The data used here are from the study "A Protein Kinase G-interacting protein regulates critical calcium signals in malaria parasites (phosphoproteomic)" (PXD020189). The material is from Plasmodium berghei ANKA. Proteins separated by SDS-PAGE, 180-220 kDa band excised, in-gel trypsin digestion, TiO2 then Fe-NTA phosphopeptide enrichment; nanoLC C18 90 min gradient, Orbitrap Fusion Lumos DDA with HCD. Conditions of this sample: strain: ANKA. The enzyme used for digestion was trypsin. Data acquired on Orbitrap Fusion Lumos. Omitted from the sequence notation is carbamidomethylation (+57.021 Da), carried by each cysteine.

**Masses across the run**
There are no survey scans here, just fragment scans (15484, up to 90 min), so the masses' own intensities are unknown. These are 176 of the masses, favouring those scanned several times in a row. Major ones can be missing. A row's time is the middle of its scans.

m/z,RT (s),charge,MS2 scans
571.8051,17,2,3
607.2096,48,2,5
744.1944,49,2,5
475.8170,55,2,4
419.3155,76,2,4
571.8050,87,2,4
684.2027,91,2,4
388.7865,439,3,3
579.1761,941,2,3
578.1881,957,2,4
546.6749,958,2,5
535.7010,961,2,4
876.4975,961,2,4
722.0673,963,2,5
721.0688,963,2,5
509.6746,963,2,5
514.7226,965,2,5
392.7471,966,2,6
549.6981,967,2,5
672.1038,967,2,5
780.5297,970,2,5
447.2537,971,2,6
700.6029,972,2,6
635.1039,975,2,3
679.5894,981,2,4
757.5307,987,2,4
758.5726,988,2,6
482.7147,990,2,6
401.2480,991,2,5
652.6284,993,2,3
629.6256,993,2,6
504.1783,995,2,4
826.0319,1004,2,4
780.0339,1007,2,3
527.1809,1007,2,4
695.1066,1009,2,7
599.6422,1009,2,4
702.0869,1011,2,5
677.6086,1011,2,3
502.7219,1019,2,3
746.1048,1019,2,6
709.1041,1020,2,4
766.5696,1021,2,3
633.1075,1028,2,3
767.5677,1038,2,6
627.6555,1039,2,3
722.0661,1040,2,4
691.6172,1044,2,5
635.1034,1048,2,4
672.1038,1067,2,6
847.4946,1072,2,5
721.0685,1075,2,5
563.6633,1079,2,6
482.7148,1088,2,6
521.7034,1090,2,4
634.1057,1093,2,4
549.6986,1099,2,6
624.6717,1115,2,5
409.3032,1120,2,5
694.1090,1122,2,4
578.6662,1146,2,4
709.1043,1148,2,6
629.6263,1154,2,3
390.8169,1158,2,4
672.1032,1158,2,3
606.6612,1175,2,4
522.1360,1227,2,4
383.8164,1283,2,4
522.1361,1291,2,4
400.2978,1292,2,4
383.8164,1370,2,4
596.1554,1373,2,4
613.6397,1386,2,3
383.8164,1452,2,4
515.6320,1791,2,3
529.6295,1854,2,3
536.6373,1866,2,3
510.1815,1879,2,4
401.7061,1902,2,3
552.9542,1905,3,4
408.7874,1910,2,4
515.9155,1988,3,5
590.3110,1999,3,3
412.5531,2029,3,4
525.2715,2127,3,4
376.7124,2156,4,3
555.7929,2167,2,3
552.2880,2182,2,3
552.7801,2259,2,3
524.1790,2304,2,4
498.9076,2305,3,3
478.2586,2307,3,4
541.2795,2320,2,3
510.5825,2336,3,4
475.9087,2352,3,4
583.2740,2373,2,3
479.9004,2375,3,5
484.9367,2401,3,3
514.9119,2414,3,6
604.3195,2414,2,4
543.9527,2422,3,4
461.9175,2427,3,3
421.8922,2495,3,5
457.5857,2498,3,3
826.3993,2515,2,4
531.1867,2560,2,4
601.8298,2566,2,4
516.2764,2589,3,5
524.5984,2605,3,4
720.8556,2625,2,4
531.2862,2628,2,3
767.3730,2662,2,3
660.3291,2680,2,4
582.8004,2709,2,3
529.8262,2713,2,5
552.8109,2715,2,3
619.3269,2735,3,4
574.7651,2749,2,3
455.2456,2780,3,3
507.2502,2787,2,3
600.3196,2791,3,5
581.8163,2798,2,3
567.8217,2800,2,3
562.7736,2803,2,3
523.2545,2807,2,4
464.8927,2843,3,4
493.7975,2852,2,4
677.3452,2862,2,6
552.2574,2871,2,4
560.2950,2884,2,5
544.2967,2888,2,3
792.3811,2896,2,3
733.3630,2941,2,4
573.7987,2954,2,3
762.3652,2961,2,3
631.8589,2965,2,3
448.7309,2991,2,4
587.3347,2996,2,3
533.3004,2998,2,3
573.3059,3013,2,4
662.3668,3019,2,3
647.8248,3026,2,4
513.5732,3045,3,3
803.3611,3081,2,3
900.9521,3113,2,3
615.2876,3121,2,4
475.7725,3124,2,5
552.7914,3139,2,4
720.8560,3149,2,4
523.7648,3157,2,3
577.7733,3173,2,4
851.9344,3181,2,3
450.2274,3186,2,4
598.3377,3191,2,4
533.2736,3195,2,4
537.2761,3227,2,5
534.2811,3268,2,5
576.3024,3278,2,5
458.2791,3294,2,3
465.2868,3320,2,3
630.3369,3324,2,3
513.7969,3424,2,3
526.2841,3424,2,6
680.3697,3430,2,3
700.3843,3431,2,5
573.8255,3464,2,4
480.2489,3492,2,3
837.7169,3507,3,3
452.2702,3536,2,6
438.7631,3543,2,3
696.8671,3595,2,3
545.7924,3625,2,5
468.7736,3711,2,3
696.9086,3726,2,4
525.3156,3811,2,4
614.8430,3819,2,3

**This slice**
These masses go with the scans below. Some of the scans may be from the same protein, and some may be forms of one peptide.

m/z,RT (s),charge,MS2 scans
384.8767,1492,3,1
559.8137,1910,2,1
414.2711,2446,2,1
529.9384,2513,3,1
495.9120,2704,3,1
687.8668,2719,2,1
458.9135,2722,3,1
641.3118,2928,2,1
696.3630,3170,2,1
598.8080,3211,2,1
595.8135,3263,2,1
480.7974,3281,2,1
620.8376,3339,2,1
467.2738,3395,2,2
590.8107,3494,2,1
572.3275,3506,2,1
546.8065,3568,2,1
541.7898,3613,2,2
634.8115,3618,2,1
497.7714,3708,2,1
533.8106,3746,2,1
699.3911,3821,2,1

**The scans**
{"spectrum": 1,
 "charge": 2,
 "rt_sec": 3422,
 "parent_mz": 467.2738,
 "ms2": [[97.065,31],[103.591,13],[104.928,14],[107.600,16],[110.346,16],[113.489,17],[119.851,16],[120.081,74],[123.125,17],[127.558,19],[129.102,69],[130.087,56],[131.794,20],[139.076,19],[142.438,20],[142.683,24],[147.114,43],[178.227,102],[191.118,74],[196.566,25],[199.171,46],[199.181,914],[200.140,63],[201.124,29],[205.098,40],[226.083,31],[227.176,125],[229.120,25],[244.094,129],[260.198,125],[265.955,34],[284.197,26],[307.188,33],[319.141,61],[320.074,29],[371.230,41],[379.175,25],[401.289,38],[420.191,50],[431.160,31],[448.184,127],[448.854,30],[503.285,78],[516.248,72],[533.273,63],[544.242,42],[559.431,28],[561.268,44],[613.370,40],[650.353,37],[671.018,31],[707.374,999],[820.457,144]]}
Likeliest peptide: LIGFNELK, 99%
Assignments: immonium F 120.081 | y1-H2O 129.102 | y1-NH3 130.087 | y1 147.114 | a2 199.181 | GF internal 205.098 | NE-H2O internal 226.083 | b2 227.176 | NE internal 244.094 | y2 260.198 | b3 284.197 | GFN internal 319.141 | y3-H2O 371.230 | GFNE internal 448.184 | y4 503.285 | y5 650.353 | y6 707.374 | y7 820.457

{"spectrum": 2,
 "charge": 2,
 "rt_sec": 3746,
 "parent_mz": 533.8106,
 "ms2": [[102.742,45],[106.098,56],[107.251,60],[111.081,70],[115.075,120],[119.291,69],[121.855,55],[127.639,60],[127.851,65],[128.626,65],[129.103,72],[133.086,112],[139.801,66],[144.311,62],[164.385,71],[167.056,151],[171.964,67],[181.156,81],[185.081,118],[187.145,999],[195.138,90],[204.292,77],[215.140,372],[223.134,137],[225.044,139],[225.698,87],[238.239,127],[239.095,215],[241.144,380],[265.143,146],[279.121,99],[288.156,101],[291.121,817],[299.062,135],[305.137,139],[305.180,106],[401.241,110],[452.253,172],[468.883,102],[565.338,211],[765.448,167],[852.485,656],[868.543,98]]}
Likeliest peptide: TLSSLIFSAK, 99%
Assignments: y1-H2O 129.103 | a2 187.145 | b2 215.140 | y3-NH3 288.156 | y3 305.180 | LSSL internal 401.241 | y4 452.253 | y5 565.338 | y7 765.448 | y8 852.485

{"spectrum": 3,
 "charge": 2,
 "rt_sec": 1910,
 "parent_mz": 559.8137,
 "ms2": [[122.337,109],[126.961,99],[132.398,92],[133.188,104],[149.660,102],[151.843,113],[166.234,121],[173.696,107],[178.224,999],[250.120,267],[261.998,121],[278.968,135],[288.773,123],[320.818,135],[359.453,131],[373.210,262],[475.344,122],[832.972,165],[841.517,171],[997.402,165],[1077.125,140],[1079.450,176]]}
Likeliest peptide: NYQIVKPEK, 55%
Assignments: a2 250.120 | y3 373.210 | y7 841.517

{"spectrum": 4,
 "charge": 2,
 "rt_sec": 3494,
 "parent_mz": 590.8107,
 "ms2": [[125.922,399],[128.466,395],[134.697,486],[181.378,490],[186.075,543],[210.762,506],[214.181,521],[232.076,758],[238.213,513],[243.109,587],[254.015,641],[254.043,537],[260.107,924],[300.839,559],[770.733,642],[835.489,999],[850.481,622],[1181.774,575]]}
Likeliest peptide: MGAASVLQFTR, 60%
Assignments: b3 260.107 | y7 850.481

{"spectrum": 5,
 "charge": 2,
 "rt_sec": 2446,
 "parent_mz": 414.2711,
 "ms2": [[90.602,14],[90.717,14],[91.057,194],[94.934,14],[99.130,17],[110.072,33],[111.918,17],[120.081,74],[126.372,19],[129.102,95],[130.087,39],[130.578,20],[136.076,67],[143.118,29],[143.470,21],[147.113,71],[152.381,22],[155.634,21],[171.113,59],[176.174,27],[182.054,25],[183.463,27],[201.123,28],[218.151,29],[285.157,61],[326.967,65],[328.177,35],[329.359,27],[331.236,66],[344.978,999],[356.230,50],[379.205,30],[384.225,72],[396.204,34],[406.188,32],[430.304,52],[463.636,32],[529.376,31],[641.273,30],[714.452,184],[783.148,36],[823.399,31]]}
Likeliest peptide: IGGAVVIAK, 99%
Assignments: y1-H2O 129.102 | y1-NH3 130.087 | a2 143.118 | y1 147.113 | b2 171.113 | y2-NH3 201.123 | y2 218.151 | GGAV internal 285.157 | y3 331.236 | y4 430.304 | y5 529.376 | y8 714.452

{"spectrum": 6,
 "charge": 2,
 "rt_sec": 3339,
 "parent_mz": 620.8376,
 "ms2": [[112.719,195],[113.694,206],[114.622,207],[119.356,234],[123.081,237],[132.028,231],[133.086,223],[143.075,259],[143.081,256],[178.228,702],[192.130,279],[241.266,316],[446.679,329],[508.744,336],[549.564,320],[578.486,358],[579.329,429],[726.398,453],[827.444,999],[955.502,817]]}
Likeliest peptide: ATIQTFGYIAR, 90%
Assignments: y5 579.329 | y6 726.398 | y7 827.444 | y8 955.502

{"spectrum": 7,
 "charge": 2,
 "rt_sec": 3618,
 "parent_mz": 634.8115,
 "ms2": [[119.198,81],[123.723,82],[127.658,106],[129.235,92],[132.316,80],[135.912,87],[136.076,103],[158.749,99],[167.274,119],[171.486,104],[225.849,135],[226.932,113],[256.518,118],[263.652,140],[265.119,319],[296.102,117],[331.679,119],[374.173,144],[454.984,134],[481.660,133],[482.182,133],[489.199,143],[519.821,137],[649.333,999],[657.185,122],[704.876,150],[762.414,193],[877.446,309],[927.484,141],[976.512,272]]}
Likeliest peptide: EYVDIPFTER, 90%
Assignments: immonium Y 136.076 | a2 265.119 | b3-H2O 374.173 | b4-H2O 489.199 | y5 649.333 | y6 762.414 | y7 877.446 | y8 976.512

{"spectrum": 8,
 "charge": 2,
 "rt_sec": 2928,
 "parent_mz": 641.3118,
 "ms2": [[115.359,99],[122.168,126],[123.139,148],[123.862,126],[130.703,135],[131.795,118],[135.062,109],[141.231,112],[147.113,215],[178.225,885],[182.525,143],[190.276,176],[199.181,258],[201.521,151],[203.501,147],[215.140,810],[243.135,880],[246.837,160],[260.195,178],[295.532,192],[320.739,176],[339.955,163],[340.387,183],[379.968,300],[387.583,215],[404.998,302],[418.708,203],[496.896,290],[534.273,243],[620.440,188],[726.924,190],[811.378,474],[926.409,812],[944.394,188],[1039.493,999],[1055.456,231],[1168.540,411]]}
Likeliest peptide: IELDNYNCIK, 99%
Assignments: y1 147.113 | a2 215.140 | b2 243.135 | y2 260.195 | y4 534.273 | y6 811.378 | y7 926.409 | y8 1039.493 | y9 1168.540

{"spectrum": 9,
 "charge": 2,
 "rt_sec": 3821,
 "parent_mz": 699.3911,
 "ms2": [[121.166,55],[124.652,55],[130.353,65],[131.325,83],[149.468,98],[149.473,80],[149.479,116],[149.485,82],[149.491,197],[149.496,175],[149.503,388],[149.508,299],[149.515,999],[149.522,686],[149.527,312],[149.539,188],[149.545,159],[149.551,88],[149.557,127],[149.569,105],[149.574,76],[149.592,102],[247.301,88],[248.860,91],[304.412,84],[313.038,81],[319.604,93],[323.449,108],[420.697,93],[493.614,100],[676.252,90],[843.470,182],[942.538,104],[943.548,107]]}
Likeliest peptide: IGPSTVVQAIAEGR, 60%
Assignments: y8 843.470 | y9 942.538 | y9 isotope 943.548

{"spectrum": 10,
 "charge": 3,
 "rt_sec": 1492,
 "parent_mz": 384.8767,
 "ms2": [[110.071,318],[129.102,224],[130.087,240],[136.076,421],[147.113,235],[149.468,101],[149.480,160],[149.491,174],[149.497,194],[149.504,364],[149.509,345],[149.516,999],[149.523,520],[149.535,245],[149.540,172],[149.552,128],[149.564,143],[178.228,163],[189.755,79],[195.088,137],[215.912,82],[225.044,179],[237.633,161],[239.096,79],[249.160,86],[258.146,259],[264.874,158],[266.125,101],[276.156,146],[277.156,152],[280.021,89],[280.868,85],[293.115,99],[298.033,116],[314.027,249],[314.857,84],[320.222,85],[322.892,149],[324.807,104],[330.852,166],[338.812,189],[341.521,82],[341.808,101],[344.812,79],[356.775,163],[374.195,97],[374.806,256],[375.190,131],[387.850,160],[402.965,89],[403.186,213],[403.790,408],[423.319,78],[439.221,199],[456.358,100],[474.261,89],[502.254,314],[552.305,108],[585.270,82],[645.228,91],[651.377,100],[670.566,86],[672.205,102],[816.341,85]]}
Likeliest peptide: AGHHVVIYEK, 99%
Assignments: immonium H 110.071 | y1-H2O 129.102 | y1-NH3 130.087 | immonium Y 136.076 | y1 147.113 | y2-H2O 258.146 | b3 266.125 | y2 276.156 | HHV internal 374.195 | a4 375.190 | b4 403.186 | y3 439.221 | a5 474.261 | b5 502.254 | y4 552.305 | y5 651.377

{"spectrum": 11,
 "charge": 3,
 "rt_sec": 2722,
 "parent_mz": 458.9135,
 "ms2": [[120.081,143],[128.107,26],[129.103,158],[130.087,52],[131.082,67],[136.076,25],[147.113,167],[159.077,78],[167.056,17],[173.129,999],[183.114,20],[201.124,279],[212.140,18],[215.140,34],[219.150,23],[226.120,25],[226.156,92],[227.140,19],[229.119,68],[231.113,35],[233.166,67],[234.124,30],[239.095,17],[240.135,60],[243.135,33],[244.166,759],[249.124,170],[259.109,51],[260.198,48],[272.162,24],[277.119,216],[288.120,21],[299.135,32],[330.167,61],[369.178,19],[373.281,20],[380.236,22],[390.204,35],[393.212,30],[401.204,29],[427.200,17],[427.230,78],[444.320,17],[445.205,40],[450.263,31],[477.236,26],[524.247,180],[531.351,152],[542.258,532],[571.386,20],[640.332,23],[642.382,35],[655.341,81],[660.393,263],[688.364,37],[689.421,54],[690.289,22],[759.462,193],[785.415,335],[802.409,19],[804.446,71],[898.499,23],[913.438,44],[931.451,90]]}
Likeliest peptide: SLEFIPSNKDPK, 99%
Assignments: immonium F 120.081 | y1-H2O 129.103 | y1-NH3 130.087 | y1 147.113 | a2 173.129 | b2-H2O 183.114 | b2 201.124 | LE-CO internal 215.140 | y2-H2O 226.156 | y2-NH3 227.140 | LE internal 243.135 | y2 244.166 | EF-CO internal 249.124 | EF-H2O internal 259.109 | EF internal 277.119 | PSN internal 299.135 | b3 330.167 | LEF internal 390.204 | y7 2+ 393.212 | PSNK internal 427.230 | SNKD internal 445.205 | b4 477.236 | PSNKD internal 542.258 | y6 688.364 | y7 785.415 | y8 898.499

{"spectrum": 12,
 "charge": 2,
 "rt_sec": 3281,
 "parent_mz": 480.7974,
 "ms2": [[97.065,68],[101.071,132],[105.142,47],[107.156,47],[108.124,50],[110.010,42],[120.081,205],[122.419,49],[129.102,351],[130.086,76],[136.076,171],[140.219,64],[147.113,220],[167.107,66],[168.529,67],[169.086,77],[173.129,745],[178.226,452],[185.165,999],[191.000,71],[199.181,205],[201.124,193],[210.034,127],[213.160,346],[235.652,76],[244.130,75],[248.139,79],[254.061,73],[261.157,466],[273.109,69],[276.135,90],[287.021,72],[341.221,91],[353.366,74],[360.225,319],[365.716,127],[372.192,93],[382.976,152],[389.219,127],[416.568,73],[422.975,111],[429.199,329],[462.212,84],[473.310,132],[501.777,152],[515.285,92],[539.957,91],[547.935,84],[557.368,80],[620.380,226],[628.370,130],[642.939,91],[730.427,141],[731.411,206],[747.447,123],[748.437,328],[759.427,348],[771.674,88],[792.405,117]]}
Likeliest peptide: LVQFLVNK, 99%
Assignments: immonium Q 101.071 | immonium F 120.081 | y1-H2O 129.102 | y1-NH3 130.086 | y1 147.113 | a2 185.165 | b2 213.160 | y2-NH3 244.130 | y2 261.157 | b3 341.221 | y3 360.225 | QFL internal 389.219 | y4 473.310 | y5 620.380 | y6-NH3 731.411 | y6 748.437

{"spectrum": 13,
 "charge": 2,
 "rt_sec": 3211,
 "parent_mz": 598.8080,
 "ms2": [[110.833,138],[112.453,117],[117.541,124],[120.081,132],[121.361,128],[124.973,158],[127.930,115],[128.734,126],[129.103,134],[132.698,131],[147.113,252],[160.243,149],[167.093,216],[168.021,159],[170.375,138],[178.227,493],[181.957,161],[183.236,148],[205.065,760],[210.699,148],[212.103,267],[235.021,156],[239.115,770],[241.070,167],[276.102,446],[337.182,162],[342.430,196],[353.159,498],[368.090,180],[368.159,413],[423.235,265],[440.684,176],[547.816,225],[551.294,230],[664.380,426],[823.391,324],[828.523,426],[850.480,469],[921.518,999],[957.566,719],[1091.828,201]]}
Likeliest peptide: M[+15.9949]GAASVLQFTR, 99%
Assignments: immonium F 120.081 | b2 205.065 | b3-CH4SO 212.103 | b3 276.102 | y3 423.235 | y4 551.294 | y5 664.380 | y7 850.480 | y8 921.518
Another precursor seems to contribute: THEIINDLLK [z=2] - y1 147.113 | b2 239.115 | b3 368.159 | b7 823.391 | y7 828.523 | y8 957.566

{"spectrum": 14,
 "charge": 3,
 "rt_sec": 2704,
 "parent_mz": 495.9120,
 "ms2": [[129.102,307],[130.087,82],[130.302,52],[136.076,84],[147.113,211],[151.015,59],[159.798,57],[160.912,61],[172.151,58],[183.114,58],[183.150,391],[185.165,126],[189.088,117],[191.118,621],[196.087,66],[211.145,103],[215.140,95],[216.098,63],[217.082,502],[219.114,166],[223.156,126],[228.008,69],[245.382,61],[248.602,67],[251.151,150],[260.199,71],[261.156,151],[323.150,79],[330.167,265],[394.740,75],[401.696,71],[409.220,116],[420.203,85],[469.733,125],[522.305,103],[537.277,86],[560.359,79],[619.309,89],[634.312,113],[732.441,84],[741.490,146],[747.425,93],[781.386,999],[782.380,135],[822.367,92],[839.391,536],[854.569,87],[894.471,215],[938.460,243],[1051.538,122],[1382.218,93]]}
Likeliest peptide: AFSELVGYDKDNK, 99%
Assignments: y1-H2O 129.102 | y1-NH3 130.087 | immonium Y 136.076 | y1 147.113 | a2 191.118 | b2 219.114 | y2 261.156 | SEL internal 330.167 | y7 2+ 420.203 | y8 2+ 469.733 | y5 619.309 | y11 2+ 634.312 | y7-NH3 822.367 | y7 839.391 | y8 938.460 | y9 1051.538

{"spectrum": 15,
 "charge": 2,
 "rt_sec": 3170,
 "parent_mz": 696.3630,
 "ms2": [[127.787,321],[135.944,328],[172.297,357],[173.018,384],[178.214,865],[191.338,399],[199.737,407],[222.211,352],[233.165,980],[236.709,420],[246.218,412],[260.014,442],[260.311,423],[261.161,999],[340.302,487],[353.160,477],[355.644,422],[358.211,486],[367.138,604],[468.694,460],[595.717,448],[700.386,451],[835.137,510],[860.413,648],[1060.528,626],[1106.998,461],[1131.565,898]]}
Likeliest peptide: LFASLSDVNSPNK, 90%
Assignments: a2 233.165 | b2 261.161 | y3 358.211 | y8 860.413 | y10 1060.528 | b11 1131.565

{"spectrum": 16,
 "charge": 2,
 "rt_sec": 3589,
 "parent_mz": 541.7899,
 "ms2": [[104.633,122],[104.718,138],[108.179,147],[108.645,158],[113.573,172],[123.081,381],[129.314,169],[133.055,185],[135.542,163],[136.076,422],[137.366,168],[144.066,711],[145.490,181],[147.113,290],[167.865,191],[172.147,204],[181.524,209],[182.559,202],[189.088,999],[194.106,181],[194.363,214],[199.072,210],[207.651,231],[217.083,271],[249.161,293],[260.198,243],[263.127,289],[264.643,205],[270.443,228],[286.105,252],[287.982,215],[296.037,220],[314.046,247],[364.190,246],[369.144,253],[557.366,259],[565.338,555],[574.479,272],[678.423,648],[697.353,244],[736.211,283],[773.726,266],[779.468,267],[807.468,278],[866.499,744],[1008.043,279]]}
Likeliest peptide: DTSTLGTFLK, 99%
Assignments: y1 147.113 | a2 189.088 | b2-H2O 199.072 | b2 217.083 | y2 260.198 | b3-H2O 286.105 | y5 565.338 | y6 678.423 | y7 779.468 | y8 866.499

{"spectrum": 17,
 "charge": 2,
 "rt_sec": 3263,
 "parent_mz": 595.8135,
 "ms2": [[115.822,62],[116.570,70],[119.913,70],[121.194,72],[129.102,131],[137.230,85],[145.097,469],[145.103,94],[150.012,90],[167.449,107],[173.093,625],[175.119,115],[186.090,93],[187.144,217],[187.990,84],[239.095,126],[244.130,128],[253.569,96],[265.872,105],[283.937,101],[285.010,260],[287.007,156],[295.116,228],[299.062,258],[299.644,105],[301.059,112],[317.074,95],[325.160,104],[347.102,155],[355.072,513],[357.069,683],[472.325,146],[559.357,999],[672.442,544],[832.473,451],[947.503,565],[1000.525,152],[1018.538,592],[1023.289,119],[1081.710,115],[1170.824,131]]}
Likeliest peptide: TAADCISLAIR, 99%
Assignments: a2 145.097 | b2 173.093 | y1 175.119 | b3 244.130 | ADC internal 347.102 | y4 472.325 | y5 559.357 | y6 672.442 | y7 832.473 | y8 947.503 | y9-H2O 1000.525 | y9 1018.538

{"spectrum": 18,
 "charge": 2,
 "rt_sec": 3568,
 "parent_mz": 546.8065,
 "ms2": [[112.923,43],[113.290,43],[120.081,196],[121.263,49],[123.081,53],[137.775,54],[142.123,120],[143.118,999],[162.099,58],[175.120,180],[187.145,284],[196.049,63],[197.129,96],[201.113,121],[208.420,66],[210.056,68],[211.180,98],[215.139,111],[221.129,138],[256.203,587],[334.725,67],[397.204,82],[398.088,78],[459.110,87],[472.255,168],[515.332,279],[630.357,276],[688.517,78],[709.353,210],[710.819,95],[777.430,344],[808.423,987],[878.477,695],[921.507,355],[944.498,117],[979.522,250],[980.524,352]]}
Likeliest peptide: ITTFDNLIR, 99%
Assignments: immonium F 120.081 | y1 175.120 | a2 187.145 | b2-H2O 197.129 | b2 215.139 | y4 515.332 | y5 630.357 | y6 777.430 | y7 878.477 | y8 979.522

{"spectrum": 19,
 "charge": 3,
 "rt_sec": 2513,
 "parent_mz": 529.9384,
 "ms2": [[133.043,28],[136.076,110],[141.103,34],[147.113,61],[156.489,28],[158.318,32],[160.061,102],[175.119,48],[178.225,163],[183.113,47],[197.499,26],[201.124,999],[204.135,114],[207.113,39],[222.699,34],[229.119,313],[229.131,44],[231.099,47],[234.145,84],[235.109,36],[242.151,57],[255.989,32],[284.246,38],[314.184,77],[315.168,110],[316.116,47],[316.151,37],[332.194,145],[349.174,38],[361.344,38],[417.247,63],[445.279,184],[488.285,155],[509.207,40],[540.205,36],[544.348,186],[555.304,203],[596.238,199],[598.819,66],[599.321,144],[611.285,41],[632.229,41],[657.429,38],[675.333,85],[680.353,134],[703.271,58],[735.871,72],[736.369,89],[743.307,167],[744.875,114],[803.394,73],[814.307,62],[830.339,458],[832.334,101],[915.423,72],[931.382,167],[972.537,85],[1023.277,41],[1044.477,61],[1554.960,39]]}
Likeliest peptide: VEYSHDEAIVIQGK, 99%
Assignments: immonium Y 136.076 | y1 147.113 | a2 201.124 | y2 204.135 | b2 229.119 | IQ internal 242.151 | y3-H2O 314.184 | y3-NH3 315.168 | DEA internal 316.116 | y3 332.194 | y4 445.279 | y5 544.348 | y10 2+ 555.304 | y11 2+ 598.819 | y6 657.429 | y12 2+ 680.353 | y13-H2O 2+ 735.871 | y13-H2O 2+ isotope 736.369 | y13 2+ 744.875 | b8 931.382 | y9 972.537 | b9 1044.477

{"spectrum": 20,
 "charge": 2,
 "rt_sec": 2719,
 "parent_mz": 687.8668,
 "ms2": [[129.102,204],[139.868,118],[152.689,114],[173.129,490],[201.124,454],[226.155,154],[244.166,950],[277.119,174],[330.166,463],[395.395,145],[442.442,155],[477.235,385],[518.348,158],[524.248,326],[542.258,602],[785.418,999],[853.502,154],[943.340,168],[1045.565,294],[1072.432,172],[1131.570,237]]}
The same neutral mass as scan 11, in a different charge state and at about the same time. The peaks in common include scan 11's b2, b3, b4, y2 and y7.
Likeliest peptide: SLEFIPSNKDPK, 90%
Assignments: y1-H2O 129.102 | a2 173.129 | b2 201.124 | y2-H2O 226.155 | y2 244.166 | EF internal 277.119 | b3 330.166 | b4 477.235 | PSNKD internal 542.258 | y7 785.418 | y9 1045.565 | b10 1131.570

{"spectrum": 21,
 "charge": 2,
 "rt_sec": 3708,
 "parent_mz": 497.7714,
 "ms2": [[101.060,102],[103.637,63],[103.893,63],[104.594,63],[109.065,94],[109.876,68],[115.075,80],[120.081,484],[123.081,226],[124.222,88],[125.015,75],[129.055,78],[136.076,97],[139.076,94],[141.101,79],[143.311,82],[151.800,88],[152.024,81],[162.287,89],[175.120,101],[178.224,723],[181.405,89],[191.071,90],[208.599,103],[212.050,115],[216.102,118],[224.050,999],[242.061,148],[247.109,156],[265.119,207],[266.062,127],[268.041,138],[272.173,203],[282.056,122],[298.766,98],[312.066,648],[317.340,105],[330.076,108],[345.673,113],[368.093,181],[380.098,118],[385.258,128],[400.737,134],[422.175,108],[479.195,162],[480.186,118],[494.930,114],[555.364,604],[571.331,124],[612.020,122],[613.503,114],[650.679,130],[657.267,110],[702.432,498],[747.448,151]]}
Likeliest peptide: EYFGLIPR, 99%
Assignments: immonium F 120.081 | immonium Y 136.076 | y1 175.120 | a2 265.119 | y2 272.173 | y3 385.258 | b3-H2O 422.175 | b4-H2O 479.195 | y5 555.364 | y6 702.432

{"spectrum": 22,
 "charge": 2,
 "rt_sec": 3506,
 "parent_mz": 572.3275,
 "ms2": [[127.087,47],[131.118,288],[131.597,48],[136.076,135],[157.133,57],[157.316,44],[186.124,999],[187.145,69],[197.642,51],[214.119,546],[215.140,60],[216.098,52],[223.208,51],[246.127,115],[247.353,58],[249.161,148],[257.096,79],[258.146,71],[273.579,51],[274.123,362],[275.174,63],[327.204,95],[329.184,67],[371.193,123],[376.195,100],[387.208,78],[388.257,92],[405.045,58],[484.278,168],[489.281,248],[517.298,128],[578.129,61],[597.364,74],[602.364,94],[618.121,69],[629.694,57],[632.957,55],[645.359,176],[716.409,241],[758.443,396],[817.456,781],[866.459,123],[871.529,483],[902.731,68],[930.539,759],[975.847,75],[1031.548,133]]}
Likeliest peptide: NVITNIISNR, 99%
Assignments: a2 186.124 | IT-CO internal 187.145 | b2 214.119 | IT internal 215.140 | TN internal 216.098 | b3 327.204 | ITN internal 329.184 | y3 376.195 | y4 489.281 | y5 602.364 | y6 716.409 | y7 817.456 | y8 930.539
Another precursor seems to contribute: LCILQEIQK [z=2] - b2 274.123 | y2 275.174 | b3 387.208 | y3 388.257 | y4 517.298 | y5 645.359 | y6 758.443 | y7 871.529

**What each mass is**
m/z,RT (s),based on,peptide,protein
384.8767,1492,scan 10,AGHHVVIYEK,glutamate synthase (NADH) (A0A509AMP0)
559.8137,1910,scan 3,NYQIVKPEK (uncertain),"glutamate synthase (NADH) (A0A509AMP0), if the peptide is right"
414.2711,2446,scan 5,IGGAVVIAK,"Splicing factor 3B subunit 1, putative (A0A509ADZ9)"
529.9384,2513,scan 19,VEYSHDEAIVIQGK,glutamate synthase (NADH) (A0A509AMP0)
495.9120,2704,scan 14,AFSELVGYDKDNK,E3 ubiquitin-protein ligase CHFR (A0A509AEU5)
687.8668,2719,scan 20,SLEFIPSNKDPK,glutamate synthase (NADH) (A0A509AMP0)
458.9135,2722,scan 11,SLEFIPSNKDPK,glutamate synthase (NADH) (A0A509AMP0)
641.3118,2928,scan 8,IELDNYNCIK,glutamate synthase (NADH) (A0A509AMP0)
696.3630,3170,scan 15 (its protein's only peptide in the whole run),LFASLSDVNSPNK,RanBD1 domain-containing protein (A0A509AKS2) (rests on one peptide)
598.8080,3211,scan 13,M[+15.9949]GAASVLQFTR,glutamate synthase (NADH) (A0A509AMP0)
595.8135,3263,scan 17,TAADCISLAIR,glutamate synthase (NADH) (A0A509AMP0)
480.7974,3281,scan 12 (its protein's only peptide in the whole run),LVQFLVNK,"MA3 domain-containing protein, putative (A0A509APK3) (rests on one peptide)"
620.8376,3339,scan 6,ATIQTFGYIAR,"Splicing factor 3B subunit 1, putative (A0A509ADZ9)"
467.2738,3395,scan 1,LIGFNELK,UIS2
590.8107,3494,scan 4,MGAASVLQFTR (uncertain),"glutamate synthase (NADH) (A0A509AMP0), if the peptide is right"
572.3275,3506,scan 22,NVITNIISNR,E3 ubiquitin-protein ligase CHFR (A0A509AEU5)
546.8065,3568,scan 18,ITTFDNLIR,UIS2
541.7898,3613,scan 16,DTSTLGTFLK,E3 ubiquitin-protein ligase CHFR (A0A509AEU5)
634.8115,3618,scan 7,EYVDIPFTER,glutamate synthase (NADH) (A0A509AMP0)
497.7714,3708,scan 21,EYFGLIPR,UIS2
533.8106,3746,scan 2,TLSSLIFSAK,"Transcriptional coactivator ADA2, putative (A0A509AM07)"
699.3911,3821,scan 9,IGPSTVVQAIAEGR (uncertain),"glutamate synthase (NADH) (A0A509AMP0), if the peptide is right"

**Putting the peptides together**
- Scans 1, 18 and 21: 3 peptides of Serine/threonine-protein phosphatase UIS2 (UIS2, A0A509AQ20). These scans cover residues 390-398, 424-431 and 522-529 of its 1322 residues.
- Scans 5 and 6: 2 peptides of Splicing factor 3B subunit 1, putative (PBANKA_0407100, A0A509ADZ9). These scans cover residues 808-816 and 1041-1051 of its 1269 residues.
- Scans 7, 8, 10, 11, 13, 17, 19 and 20: 7 peptides of glutamate synthase (NADH) (PBANKA_1009500, A0A509AMP0). These scans cover residues 2495-2504, 2624-2645, 2667-2680, 2689-2700, 2841-2850 and 2878-2887 of its 2962 residues. Scans 3, 4 and 9 may belong here too.
- Scans 14, 16 and 22: 3 peptides of E3 ubiquitin-protein ligase CHFR (PBANKA_0604200, A0A509AEU5). These scans cover residues 95-104, 523-535 and 825-834 of its 1165 residues.